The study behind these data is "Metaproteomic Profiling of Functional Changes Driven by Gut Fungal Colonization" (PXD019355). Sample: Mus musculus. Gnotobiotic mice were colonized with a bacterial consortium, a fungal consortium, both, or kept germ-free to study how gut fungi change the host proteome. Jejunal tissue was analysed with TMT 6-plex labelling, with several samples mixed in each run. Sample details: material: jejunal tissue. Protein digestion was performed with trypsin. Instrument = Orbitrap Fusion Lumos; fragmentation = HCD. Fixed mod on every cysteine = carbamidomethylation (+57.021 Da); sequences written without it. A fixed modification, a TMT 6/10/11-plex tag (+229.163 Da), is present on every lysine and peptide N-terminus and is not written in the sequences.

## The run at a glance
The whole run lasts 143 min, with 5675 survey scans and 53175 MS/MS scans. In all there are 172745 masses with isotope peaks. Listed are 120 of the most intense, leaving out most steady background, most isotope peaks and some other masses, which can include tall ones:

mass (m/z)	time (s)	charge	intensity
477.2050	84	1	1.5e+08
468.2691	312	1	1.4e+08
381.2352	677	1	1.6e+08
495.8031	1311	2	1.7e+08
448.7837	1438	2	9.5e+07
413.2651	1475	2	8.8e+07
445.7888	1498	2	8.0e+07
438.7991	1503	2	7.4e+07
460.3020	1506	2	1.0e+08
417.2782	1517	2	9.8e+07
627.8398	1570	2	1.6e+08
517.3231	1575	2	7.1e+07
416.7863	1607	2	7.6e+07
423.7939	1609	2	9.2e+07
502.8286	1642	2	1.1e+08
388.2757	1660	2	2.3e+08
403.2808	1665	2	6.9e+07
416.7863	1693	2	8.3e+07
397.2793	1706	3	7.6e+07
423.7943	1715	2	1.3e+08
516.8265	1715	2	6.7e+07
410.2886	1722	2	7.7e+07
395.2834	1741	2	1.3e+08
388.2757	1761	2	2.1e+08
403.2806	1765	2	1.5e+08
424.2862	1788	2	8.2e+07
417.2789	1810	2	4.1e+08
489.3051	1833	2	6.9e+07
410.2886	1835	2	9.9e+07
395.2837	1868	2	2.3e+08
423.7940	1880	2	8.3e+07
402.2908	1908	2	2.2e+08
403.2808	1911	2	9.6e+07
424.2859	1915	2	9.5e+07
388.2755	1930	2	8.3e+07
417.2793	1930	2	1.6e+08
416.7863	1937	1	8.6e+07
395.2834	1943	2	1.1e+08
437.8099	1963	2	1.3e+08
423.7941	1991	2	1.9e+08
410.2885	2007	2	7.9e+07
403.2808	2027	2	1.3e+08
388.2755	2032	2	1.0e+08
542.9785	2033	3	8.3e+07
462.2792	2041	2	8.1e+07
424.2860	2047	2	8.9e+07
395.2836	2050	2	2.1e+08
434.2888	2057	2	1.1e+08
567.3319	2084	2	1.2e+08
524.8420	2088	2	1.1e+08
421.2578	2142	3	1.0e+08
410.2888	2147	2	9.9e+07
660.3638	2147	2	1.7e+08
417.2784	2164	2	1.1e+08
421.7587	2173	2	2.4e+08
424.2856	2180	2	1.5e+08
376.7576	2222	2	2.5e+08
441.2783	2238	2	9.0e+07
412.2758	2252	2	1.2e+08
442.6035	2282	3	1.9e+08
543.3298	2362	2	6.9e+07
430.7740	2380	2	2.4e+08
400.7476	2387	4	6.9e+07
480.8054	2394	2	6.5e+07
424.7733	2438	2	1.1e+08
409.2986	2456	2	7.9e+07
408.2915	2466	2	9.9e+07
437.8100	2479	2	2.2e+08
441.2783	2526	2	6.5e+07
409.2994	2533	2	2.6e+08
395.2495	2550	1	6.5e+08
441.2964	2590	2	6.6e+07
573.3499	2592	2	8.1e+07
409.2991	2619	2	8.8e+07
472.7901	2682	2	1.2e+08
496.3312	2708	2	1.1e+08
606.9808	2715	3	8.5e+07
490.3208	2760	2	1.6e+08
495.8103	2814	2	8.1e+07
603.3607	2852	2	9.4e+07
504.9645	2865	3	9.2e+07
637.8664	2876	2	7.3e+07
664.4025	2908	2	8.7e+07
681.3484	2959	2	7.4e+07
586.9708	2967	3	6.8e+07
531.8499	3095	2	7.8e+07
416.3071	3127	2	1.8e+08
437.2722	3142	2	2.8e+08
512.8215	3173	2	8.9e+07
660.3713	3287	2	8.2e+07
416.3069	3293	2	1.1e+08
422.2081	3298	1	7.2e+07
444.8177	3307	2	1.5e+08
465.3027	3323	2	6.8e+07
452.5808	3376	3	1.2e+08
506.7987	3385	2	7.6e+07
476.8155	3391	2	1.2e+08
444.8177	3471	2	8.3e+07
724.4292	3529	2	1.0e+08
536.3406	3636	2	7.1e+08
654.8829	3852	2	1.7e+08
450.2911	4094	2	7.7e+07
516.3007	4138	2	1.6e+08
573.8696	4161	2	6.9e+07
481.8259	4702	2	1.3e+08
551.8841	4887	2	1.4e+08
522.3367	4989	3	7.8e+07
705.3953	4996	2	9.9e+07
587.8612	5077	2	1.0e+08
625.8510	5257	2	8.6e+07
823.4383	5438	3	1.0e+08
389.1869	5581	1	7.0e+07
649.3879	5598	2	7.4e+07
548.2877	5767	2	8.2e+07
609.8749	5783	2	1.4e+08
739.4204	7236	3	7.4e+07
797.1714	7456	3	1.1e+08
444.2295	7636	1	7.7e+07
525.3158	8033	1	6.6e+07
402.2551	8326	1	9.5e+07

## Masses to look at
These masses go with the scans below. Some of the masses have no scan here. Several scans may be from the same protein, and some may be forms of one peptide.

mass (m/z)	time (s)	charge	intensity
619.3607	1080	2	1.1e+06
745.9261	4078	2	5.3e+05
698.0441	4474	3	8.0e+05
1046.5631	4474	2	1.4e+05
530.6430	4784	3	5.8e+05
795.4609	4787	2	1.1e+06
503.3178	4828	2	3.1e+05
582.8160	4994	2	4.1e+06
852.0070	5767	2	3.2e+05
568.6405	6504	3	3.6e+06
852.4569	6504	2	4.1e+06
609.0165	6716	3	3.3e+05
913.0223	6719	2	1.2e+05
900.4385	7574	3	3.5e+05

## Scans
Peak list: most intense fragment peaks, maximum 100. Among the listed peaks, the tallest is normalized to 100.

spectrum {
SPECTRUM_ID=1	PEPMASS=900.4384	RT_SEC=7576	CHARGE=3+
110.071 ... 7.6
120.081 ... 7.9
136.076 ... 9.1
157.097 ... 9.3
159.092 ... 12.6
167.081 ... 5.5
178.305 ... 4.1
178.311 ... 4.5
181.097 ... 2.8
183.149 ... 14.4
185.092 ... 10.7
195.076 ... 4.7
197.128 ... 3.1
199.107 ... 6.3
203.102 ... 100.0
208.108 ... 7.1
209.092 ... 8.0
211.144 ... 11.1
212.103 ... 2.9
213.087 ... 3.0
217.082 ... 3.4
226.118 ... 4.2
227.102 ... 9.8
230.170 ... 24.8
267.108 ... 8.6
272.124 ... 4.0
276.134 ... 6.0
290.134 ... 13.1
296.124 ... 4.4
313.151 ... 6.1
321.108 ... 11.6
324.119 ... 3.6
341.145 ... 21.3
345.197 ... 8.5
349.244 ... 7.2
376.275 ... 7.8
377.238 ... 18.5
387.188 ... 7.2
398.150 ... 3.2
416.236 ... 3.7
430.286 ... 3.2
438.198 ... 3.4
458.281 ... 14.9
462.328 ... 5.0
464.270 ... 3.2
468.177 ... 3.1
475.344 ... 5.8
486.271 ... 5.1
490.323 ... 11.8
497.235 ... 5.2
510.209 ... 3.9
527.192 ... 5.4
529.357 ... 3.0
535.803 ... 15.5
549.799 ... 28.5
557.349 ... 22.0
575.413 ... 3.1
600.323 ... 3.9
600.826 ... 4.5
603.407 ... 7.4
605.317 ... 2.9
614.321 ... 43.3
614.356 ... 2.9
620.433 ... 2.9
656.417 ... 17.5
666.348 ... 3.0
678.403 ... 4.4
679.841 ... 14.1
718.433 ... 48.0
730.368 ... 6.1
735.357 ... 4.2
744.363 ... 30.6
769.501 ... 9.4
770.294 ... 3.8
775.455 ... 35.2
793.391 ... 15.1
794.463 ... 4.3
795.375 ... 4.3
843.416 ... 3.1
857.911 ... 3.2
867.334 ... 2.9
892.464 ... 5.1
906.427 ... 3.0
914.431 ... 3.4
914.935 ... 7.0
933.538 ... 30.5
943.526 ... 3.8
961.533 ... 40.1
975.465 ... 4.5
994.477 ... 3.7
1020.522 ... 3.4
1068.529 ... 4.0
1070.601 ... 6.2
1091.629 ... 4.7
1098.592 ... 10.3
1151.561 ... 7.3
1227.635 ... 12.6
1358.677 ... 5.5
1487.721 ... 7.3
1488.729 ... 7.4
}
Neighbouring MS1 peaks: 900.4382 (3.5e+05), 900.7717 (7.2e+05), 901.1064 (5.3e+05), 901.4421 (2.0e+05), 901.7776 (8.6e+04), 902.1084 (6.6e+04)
Fragment matches:
203.102,y2
718.433,b4
614.321,b8²⁺
961.533,b6
775.455,b5
744.363,b10²⁺
933.538,a6
549.799,b7²⁺
230.170,whole tag
341.145,int(PEN)
377.238,b1
183.149,int(PL-CO)
679.841,b9²⁺
290.134,y3
1227.635,b8
159.092,imm. W
490.323,b2
211.144,int(PL)
185.092,y2-H2O
1098.592,b7
227.102,int(EP)
267.108,int(HE)
209.092,int(EP-H2O)
120.081,imm. F
110.071,imm. H
603.407,b3
1488.729,b10 isotope
1487.721,b10
349.244,a1
387.188,y4
914.935,b13²⁺ isotope
199.107,int(EP-CO)
1070.601,a7
313.151,int(QPS)
276.134,int(FQ)
1358.677,b9
527.192,int(HEME)
497.235,y5-H2O
486.271,int(PLFQ)
462.328,a2
735.357,b10-H2O²⁺
226.118,int(QP)
272.124,y3-H2O
510.209,int(GWHE)
943.526,b6-H2O
914.431,b13²⁺
438.198,int(PENP)
398.150,int(HEM)
575.413,a3
212.103,int(NP)
605.317,b8-H2O²⁺
Peptide call: FILDGWHEMEPENPLFQPSPS
Certainty: 0.99
Protein: Hydroxyacyl-coenzyme A dehydrogenase, mitochondrial (Hadh, Q61425)

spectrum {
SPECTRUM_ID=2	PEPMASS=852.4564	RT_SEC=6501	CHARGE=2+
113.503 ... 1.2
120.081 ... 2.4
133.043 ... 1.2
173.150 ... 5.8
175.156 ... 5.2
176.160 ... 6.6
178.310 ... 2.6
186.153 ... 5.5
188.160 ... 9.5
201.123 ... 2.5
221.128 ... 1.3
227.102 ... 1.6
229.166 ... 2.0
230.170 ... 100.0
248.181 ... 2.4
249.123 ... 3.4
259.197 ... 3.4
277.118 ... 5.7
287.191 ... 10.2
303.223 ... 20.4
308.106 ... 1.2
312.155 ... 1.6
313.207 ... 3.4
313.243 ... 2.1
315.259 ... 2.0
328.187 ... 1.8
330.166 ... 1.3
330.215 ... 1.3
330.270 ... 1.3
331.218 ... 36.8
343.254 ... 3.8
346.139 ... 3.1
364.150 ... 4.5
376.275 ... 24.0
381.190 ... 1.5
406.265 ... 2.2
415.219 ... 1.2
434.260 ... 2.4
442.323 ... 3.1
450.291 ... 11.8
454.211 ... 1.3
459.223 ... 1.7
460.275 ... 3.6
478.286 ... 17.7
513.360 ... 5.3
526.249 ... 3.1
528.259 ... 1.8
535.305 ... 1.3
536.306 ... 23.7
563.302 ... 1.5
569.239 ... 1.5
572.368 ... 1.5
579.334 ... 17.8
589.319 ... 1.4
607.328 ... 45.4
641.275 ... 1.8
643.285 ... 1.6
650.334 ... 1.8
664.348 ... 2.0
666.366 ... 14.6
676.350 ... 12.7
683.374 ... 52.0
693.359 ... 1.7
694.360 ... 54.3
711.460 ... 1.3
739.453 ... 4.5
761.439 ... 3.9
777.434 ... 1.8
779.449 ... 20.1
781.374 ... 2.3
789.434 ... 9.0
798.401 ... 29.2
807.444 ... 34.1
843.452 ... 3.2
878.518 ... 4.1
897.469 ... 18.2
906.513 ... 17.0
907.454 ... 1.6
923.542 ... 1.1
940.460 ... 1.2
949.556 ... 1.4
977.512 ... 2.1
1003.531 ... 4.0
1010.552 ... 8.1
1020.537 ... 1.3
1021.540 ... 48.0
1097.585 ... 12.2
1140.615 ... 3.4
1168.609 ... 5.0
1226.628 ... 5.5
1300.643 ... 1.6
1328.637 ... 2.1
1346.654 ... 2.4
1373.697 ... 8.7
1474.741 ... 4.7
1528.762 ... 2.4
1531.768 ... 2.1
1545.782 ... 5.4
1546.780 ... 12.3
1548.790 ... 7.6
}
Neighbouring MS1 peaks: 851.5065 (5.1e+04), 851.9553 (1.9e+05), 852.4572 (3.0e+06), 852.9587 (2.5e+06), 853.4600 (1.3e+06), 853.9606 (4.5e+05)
Fragment matches:
230.170,whole tag
694.360,b4
683.374,y3
1021.540,b7
607.328,b3
331.218,b1
807.444,b5
798.401,y4
376.275,y1
536.306,y2
303.223,a1
779.449,a5
897.469,y5
579.334,a3
478.286,b2
906.513,b6
666.366,a4
676.350,b4-H2O
1097.585,y7
450.291,a2
789.434,b5-H2O
1373.697,y9
1010.552,y6
277.118,int(FE)
1226.628,y8
1168.609,b8
364.150,int(FES)
878.518,a6
1003.531,b7-H2O
460.275,b2-H2O
249.123,int(FE-CO)
1140.615,a8
843.452,parent-H2O²⁺
346.139,int(FES-H2O)
201.123,int(SL)
120.081,imm. F
781.374,y4-NH3
1328.637,b9
328.187,int(LVD)
1300.643,a9
312.155,int(ESL-H2O)
589.319,b3-H2O
330.166,int(ESL)
308.106,int(FC)
415.219,int(SLVD)
133.043,imm. C(cam)
Peptide call: TFESLVDFCK
Certainty: 0.99
Protein: Hydroxyacyl-coenzyme A dehydrogenase, mitochondrial (Hadh, Q61425)

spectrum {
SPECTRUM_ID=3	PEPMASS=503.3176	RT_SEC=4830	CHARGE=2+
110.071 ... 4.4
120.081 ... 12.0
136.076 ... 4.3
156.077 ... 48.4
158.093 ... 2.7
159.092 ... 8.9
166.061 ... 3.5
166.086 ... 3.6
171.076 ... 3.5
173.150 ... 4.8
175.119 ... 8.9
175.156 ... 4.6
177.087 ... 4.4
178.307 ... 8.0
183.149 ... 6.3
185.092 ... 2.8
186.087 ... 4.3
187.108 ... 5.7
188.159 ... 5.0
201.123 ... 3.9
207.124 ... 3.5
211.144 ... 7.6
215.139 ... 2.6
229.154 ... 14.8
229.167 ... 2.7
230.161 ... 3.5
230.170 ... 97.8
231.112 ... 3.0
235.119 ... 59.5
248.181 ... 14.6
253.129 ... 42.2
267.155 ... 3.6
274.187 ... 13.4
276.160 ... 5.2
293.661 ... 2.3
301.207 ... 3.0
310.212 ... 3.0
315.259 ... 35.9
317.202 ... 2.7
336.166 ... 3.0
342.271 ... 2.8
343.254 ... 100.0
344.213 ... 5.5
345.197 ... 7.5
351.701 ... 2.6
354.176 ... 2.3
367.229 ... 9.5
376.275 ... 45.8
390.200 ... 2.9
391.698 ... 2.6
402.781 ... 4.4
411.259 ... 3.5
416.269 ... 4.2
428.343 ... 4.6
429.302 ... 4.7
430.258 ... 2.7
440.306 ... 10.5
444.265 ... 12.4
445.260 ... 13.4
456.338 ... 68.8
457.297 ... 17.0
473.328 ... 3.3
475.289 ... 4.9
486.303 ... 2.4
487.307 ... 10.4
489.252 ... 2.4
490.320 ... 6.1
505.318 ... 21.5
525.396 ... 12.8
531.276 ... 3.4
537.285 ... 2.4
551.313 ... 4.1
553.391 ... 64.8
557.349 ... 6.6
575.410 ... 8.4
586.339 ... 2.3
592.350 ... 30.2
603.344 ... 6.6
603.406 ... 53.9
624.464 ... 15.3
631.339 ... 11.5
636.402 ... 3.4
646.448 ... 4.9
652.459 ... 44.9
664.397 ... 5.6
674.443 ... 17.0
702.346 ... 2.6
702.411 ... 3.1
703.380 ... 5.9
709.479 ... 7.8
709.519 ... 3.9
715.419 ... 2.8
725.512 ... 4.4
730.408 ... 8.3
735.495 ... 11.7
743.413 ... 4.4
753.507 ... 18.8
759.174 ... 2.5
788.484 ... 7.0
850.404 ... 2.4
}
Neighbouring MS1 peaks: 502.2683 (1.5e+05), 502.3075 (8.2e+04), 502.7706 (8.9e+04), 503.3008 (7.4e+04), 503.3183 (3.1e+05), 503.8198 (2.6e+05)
Fragment matches:
343.254,b1
230.170,whole tag
553.391,b3
235.119,y2-H2O
156.077,y1
652.459,b4
253.129,y2
315.259,a1
753.507,b5
624.464,a4
525.396,a3
735.495,b5-H2O
440.306,b2
110.071,imm. H
725.512,a5
411.259,int(PLVT)
310.212,int(PLV)
336.166,y3-H2O
354.176,y3
Peptide call: LPLVTPH
Certainty: 0.98
Protein: 26S proteasome regulatory subunit 4 (Psmc1, P62192)

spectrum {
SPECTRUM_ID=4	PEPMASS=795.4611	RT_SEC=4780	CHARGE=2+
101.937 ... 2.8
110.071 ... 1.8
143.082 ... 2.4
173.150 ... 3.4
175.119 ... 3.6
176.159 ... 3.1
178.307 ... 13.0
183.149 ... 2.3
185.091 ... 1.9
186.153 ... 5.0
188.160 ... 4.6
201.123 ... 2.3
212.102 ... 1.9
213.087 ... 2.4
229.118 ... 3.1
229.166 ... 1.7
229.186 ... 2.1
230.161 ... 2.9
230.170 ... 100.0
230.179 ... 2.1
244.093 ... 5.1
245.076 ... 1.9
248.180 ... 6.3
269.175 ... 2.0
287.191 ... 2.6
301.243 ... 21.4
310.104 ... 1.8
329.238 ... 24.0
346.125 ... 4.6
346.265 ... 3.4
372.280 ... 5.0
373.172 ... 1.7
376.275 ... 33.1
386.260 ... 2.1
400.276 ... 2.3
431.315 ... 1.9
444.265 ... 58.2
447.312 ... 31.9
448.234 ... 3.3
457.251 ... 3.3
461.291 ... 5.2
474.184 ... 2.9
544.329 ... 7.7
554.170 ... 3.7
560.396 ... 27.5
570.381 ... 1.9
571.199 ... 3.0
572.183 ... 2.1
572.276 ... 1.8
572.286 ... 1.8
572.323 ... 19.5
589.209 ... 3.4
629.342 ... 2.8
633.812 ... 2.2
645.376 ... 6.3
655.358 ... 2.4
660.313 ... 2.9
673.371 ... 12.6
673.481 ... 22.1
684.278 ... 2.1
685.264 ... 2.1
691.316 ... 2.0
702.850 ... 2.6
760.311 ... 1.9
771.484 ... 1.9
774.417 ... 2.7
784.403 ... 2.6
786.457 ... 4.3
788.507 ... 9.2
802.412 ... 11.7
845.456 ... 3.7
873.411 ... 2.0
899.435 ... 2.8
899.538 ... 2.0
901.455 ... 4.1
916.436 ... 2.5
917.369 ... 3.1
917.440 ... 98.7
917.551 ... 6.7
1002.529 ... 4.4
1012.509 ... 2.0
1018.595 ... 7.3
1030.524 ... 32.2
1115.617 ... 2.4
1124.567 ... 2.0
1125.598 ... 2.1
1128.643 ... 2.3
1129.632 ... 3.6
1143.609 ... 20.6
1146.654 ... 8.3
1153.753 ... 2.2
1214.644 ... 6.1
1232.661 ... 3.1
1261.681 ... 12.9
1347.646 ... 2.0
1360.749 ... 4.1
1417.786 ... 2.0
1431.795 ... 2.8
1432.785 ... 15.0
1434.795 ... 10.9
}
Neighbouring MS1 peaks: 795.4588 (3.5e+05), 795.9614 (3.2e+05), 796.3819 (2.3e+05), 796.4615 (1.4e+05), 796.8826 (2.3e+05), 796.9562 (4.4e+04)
Fragment matches:
230.170,whole tag
917.440,b6
444.265,b2
376.275,y1
1030.524,b7
447.312,y2
560.396,y3
329.238,b1
673.481,y4
301.243,a1
1143.609,b8
572.323,b3
1261.681,y9
673.371,b4
802.412,b5
788.507,y5
1146.654,y8
544.329,a3
1018.595,y7
917.551,y6
645.376,a4
1214.644,b9
244.093,int(DQ)
346.125,int(TED)
1002.529,a7
786.457,parent-H2O²⁺
1129.632,y8-NH3
229.118,int(DI)
474.184,int(DQTE)
899.435,b6-H2O
774.417,a5
784.403,b5-H2O
655.358,b4-H2O
1115.617,a8
1128.643,y8-H2O
201.123,int(DI-CO)
1125.598,b8-H2O
899.538,y6-H2O
1012.509,b7-H2O
771.484,y5-NH3
245.076,int(ED)
Peptide call: VDQTEDILAK
Certainty: 0.99
Protein: Hydroxyacyl-coenzyme A dehydrogenase, mitochondrial (Hadh, Q61425)

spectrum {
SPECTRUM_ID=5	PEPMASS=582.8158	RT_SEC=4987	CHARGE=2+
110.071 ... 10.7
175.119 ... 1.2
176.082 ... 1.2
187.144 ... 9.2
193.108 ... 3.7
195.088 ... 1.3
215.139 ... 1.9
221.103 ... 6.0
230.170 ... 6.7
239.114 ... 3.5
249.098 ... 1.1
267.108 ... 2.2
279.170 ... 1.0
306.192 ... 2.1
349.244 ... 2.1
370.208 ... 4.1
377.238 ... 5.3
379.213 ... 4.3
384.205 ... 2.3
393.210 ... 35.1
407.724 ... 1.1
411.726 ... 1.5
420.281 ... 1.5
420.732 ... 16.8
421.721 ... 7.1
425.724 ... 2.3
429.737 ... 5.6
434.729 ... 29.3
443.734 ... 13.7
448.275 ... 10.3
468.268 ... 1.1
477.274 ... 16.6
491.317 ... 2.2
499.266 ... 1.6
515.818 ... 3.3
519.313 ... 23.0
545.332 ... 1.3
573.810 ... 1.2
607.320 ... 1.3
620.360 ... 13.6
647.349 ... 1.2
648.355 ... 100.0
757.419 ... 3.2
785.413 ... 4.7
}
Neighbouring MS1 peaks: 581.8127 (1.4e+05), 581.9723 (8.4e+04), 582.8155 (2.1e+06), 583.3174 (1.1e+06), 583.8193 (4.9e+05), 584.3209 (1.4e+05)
Fragment matches:
648.355,b4
393.210,b5²⁺
434.729,b6-H2O²⁺
519.313,b3
443.734,b6²⁺
620.360,a4
110.071,imm. H
448.275,b2
187.144,int(TI-CO)
230.170,whole tag
221.103,int(HT-H2O)
377.238,b1
785.413,b5
239.114,int(HT)
757.419,a5
384.205,b5-H2O²⁺
267.108,int(EH)
491.317,a3
349.244,a1
215.139,int(TI)
499.266,y4-H2O
420.281,a2
573.810,parent-H2O²⁺
249.098,int(EH-H2O)
279.170,y2
Peptide call: FAAEHTIF
Certainty: 0.95
Protein: Hydroxyacyl-coenzyme A dehydrogenase, mitochondrial (Hadh, Q61425)

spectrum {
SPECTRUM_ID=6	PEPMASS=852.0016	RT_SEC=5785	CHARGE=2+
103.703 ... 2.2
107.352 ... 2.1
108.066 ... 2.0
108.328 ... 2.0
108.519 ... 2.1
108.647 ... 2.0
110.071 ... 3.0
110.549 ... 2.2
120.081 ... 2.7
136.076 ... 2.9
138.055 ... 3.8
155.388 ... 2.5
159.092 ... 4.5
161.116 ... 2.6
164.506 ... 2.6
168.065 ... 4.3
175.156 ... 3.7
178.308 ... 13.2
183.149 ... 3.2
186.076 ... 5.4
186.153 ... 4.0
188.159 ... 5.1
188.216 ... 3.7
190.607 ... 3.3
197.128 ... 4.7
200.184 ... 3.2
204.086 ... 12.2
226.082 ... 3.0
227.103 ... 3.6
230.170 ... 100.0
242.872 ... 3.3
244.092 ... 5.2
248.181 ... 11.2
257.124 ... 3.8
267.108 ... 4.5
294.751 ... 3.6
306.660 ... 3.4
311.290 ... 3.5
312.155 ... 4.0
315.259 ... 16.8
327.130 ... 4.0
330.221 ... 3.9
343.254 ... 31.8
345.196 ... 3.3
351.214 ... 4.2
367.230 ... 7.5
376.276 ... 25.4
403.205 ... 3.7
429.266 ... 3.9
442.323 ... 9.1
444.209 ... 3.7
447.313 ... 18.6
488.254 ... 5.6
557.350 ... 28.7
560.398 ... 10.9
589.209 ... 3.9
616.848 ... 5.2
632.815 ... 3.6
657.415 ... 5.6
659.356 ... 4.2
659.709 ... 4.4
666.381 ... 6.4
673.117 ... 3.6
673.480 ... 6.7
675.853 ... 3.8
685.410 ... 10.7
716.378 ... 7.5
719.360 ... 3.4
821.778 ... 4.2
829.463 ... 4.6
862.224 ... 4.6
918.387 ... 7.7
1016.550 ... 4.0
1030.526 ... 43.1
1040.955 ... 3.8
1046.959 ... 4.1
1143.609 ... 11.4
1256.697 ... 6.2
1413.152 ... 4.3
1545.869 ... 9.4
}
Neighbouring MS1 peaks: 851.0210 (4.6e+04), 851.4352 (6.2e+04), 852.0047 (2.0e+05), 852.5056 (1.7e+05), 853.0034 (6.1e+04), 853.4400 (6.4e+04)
Against scan 4, the neutral mass is about 113.08 Da heavier. The peaks in common include that scan's y1, y2, y3 and y4. Shifted by that mass: that scan's b1 to 442.323 (b2 here), b2 to 557.350 (b3 here), b3 to 685.410 (b4 here), b6 to 1030.526 (b7 here), b7 to 1143.609 (b8 here).
Fragment matches:
230.170,whole tag
1030.526,b7
343.254,b1
557.350,b3
376.276,y1
447.313,y2
315.259,a1
1143.609,b8
560.398,y3
685.410,b4
442.323,b2
673.480,y4
1256.697,b9
657.415,a4
444.209,int(VDQT)
Peptide call: LVDQTEDILAK
Certainty: 0.99
Protein: Hydroxyacyl-coenzyme A dehydrogenase, mitochondrial (Hadh, Q61425)

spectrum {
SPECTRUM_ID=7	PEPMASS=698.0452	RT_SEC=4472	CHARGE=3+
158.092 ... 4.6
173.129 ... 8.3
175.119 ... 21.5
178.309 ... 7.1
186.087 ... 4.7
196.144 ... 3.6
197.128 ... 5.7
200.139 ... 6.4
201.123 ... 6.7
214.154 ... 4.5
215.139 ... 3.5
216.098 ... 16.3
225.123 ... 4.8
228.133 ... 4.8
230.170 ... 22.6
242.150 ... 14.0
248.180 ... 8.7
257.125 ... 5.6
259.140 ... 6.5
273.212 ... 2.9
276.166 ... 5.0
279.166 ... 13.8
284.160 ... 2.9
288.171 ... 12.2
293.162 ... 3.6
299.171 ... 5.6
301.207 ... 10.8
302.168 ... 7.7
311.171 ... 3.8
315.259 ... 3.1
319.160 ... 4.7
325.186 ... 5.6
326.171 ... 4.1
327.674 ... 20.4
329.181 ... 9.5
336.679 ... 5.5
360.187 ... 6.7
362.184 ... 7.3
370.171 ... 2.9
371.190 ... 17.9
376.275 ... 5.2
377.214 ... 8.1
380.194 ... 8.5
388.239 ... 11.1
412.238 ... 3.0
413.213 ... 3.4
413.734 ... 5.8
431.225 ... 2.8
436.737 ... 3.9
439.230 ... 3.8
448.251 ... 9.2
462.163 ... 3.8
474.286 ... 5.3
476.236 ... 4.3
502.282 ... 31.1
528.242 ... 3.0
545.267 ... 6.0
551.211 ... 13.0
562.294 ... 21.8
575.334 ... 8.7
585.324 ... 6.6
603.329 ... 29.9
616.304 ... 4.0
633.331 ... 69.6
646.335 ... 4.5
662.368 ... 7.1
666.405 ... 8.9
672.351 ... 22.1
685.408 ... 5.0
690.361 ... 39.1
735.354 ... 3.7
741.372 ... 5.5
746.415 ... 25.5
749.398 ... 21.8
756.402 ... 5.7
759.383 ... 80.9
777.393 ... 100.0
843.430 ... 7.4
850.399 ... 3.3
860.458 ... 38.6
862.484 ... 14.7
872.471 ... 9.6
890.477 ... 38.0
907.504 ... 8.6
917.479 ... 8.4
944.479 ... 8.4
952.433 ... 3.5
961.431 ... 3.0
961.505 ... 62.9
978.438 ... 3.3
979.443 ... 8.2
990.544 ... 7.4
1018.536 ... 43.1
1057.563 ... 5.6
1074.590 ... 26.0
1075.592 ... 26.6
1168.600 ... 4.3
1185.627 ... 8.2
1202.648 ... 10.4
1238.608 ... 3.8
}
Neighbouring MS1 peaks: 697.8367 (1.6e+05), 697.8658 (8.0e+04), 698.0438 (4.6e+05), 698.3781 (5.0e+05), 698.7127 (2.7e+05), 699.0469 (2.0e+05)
Fragment matches:
777.393,b6
759.383,b6-H2O
633.331,y6
961.505,y9
1018.536,b8
690.361,b5
860.458,y8
890.477,b7
502.282,b3
603.329,b4
1075.592,y10 isotope
1074.590,y10
746.415,y7
230.170,whole tag
672.351,b5-H2O
562.294,y5
749.398,a6
175.119,y1
216.098,int(NT)
862.484,a7
242.150,int(LQ)
388.239,b2
301.207,b1
1202.648,y11
872.471,b7-H2O
329.181,int(SLQ)
448.251,y4
575.334,a4
944.479,y9-NH3
173.129,int(SL-CO)
1185.627,y11-NH3
377.214,y3
843.430,y8-NH3
990.544,a8
662.368,a5
360.187,y3-NH3
201.123,int(SL)
585.324,b4-H2O
259.140,y2-NH3
200.139,int(NI-CO)
545.267,y5-NH3
197.128,int(IT-H2O)
1057.563,y10-NH3
299.171,int(NIA)
257.125,int(ANA)
474.286,a3
276.166,y2
228.133,int(NI)
186.087,int(AN)
158.092,y1-NH3
214.154,int(LQ-CO)
616.304,y6-NH3
311.171,int(SLQ-H2O)
215.139,int(IT)
413.213,int(NIAN)
273.212,a1
431.225,y4-NH3
Peptide call: ASNTSSLQITNIANATTR
Certainty: 0.99
Protein: Hydroxyacyl-coenzyme A dehydrogenase, mitochondrial (Hadh, Q61425)

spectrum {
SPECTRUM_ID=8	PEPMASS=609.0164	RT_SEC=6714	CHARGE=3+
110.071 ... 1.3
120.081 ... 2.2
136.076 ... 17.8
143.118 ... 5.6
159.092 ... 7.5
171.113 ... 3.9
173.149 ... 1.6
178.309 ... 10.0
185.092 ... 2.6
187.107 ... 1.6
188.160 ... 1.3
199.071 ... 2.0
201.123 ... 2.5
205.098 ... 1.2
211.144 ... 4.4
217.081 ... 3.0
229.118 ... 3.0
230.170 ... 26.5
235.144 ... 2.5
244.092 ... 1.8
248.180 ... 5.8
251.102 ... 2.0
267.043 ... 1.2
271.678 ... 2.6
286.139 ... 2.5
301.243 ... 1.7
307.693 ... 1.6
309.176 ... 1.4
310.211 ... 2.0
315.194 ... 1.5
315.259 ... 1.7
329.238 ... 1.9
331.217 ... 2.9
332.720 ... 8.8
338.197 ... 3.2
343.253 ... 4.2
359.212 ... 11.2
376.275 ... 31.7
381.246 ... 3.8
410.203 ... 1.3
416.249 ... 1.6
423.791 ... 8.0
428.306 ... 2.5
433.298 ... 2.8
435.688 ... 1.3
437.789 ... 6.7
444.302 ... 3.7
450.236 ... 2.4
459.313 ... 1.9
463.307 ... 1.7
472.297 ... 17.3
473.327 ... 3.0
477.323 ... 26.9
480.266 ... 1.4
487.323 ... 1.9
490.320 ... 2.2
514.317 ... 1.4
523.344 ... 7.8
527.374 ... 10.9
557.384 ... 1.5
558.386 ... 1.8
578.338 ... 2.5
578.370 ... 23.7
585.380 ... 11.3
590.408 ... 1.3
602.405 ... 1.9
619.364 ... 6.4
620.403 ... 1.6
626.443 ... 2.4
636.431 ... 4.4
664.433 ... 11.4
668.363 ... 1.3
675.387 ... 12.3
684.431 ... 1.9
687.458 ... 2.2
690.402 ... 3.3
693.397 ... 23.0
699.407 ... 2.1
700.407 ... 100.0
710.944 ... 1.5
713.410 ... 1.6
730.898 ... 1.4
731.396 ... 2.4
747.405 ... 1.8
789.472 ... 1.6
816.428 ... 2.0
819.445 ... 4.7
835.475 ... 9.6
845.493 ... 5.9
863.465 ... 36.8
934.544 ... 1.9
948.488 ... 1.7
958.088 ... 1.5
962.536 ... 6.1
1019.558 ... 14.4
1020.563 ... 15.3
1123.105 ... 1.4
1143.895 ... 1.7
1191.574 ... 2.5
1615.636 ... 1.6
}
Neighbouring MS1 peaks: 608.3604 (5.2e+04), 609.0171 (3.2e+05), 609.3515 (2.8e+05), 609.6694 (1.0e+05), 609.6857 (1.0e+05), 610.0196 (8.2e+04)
Fragment matches:
700.407,b4
863.465,b5
376.275,y1
477.323,y2
230.170,whole tag
578.370,y3
693.397,y4
136.076,imm. Y
472.297,b2
1020.563,b7 isotope
1019.558,b7
675.387,y4-H2O
585.380,b3
359.212,b1
835.475,a5
962.536,b6
845.493,y6-H2O
143.118,int(GL-CO)
171.113,int(GL)
444.302,a2
338.197,y4-H2O²⁺
217.081,int(DT)
229.118,int(LD)
331.217,a1
286.139,int(GLD)
201.123,int(LD-CO)
199.071,int(DT-H2O)
459.313,y2-H2O
934.544,a6
557.384,a3
Peptide call: ELLDYVGLDTTK
Certainty: 0.99
Protein: Hydroxyacyl-coenzyme A dehydrogenase, mitochondrial (Hadh, Q61425)

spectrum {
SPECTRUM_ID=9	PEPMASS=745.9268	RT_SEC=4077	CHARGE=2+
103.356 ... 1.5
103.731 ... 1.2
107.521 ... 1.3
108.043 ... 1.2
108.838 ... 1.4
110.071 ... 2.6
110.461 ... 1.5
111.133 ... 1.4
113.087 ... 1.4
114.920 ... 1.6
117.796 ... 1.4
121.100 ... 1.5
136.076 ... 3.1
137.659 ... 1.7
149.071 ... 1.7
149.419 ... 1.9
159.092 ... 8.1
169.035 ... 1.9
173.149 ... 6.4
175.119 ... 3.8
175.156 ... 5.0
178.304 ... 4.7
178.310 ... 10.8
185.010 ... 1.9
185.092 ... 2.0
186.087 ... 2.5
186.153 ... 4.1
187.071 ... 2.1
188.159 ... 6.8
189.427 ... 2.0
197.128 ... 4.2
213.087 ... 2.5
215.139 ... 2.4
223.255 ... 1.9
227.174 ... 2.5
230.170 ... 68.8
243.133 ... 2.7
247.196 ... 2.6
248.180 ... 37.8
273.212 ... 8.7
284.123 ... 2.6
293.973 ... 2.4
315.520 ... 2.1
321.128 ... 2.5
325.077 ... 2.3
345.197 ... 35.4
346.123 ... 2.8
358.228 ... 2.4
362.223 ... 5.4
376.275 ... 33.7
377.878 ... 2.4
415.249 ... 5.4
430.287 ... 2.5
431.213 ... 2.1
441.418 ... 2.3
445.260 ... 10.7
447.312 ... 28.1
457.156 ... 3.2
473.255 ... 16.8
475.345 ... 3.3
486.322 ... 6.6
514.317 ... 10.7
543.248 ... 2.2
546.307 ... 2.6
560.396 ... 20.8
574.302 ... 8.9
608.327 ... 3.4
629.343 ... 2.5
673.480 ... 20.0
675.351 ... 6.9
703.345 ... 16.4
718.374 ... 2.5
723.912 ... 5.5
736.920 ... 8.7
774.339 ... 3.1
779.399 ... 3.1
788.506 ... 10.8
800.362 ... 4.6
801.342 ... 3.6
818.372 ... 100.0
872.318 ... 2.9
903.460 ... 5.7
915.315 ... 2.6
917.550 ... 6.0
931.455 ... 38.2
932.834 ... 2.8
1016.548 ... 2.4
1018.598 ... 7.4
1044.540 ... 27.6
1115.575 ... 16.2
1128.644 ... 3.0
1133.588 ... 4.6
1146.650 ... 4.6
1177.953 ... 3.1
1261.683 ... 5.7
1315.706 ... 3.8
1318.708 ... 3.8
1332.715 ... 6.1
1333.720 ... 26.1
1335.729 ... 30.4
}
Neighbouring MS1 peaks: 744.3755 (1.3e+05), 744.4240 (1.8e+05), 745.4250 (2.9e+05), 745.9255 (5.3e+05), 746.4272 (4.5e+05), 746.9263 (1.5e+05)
Against scan 4, the neutral mass is about 99.07 Da lighter. Shared peaks include scan 4's y1, y2, y3, y4, y5, y6, y7 and y8. Shifted by that mass: that scan's b2 to 345.197 (b1 here), b3 to 473.255 (b2 here), b4 to 574.302 (b3 here), b5 to 703.345 (b4 here), b6 to 818.372 (b5 here).
Fragment matches:
818.372,b5
230.170,whole tag
931.455,b6
345.197,b1
376.275,y1
447.312,y2
1044.540,b7
560.396,y3
673.480,y4
473.255,b2
703.345,b4
1115.575,b8
788.506,y5
445.260,a2
574.302,b3
736.920,parent-H2O²⁺
1018.598,y7
675.351,a4
917.550,y6
903.460,a6
800.362,b5-H2O
1146.650,y8
801.342,b5-NH3
1128.644,y8-H2O
346.123,int(TED)
546.307,a3
227.174,int(IL)
430.287,y2-NH3
1016.548,a7
Peptide call: DQTEDILAK
Certainty: 0.99
Protein: Hydroxyacyl-coenzyme A dehydrogenase, mitochondrial (Hadh, Q61425)

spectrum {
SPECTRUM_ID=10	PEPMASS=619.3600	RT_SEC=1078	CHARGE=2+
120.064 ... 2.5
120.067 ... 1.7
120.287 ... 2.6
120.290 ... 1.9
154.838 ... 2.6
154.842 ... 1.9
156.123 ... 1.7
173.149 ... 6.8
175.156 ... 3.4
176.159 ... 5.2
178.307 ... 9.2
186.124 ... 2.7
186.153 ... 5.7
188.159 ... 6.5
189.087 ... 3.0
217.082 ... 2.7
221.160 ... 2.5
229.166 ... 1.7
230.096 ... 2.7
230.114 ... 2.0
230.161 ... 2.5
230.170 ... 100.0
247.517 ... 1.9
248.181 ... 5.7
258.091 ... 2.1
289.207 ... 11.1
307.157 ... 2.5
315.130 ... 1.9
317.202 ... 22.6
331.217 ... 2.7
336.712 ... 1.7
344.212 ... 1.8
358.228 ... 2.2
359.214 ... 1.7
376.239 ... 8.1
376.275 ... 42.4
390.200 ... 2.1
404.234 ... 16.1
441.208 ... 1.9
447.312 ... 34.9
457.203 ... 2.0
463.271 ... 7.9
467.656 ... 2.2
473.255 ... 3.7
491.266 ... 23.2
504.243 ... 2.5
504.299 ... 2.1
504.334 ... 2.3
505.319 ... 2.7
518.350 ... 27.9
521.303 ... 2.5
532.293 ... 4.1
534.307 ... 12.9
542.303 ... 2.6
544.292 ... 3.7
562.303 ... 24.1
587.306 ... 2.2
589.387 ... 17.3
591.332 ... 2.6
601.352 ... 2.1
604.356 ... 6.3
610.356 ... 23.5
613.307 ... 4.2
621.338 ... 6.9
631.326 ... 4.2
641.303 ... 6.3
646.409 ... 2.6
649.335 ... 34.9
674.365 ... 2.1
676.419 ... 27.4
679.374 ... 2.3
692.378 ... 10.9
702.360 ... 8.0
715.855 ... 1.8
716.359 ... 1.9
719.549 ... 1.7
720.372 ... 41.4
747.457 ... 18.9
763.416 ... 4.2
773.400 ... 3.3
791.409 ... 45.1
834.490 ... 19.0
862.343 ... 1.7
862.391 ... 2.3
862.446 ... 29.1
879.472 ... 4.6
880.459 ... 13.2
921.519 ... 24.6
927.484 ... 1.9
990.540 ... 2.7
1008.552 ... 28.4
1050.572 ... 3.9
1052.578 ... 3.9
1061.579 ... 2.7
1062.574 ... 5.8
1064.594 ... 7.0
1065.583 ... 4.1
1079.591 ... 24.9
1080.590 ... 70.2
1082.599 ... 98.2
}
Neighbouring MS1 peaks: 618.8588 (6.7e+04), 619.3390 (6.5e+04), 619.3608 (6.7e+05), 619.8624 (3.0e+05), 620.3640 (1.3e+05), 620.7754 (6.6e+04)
Fragment matches:
230.170,whole tag
791.409,b7
376.275,y1
720.372,b6
447.312,y2
649.335,b5
862.446,b8
518.350,y3
676.419,y5
921.519,y8
562.303,b4
610.356,parent-H2O²⁺
491.266,b3
317.202,b1
834.490,y7
747.457,y6
589.387,y4
404.234,b2
534.307,a4
289.207,a1
692.378,a6
376.239,a2
702.360,b6-H2O
463.271,a3
621.338,a5
631.326,b5-H2O
763.416,a7
544.292,b4-H2O
473.255,b3-H2O
773.400,b7-H2O
230.114,int(ASA)
Peptide call: SSSASAAAK
Certainty: 0.99
Protein: Hydroxyacyl-coenzyme A dehydrogenase, mitochondrial (Hadh, Q61425)

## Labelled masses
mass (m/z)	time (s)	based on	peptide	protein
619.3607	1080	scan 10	SSSASAAAK	Hadh
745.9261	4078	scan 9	DQTEDILAK	Hadh
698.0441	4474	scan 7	ASNTSSLQITNIANATTR	Hadh
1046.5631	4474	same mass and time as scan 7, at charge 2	ASNTSSLQITNIANATTR	Hadh
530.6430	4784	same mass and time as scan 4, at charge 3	VDQTEDILAK	Hadh
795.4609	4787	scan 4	VDQTEDILAK	Hadh
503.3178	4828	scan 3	LPLVTPH	Psmc1
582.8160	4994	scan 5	FAAEHTIF	Hadh
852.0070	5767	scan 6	LVDQTEDILAK	Hadh
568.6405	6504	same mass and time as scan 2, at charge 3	TFESLVDFCK	Hadh
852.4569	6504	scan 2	TFESLVDFCK	Hadh
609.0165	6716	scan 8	ELLDYVGLDTTK	Hadh
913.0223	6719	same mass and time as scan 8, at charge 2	ELLDYVGLDTTK	Hadh
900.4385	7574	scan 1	FILDGWHEMEPENPLFQPSPS	Hadh

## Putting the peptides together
- Scans 1, 2, 4, 5, 6, 7, 8, 9 and 10: 9 peptides of Hydroxyacyl-coenzyme A dehydrogenase, mitochondrial (Hadh, Q61425). These scans cover residues 15-23, 55-65, 137-162, 193-202 and 260-292 of its 314 residues.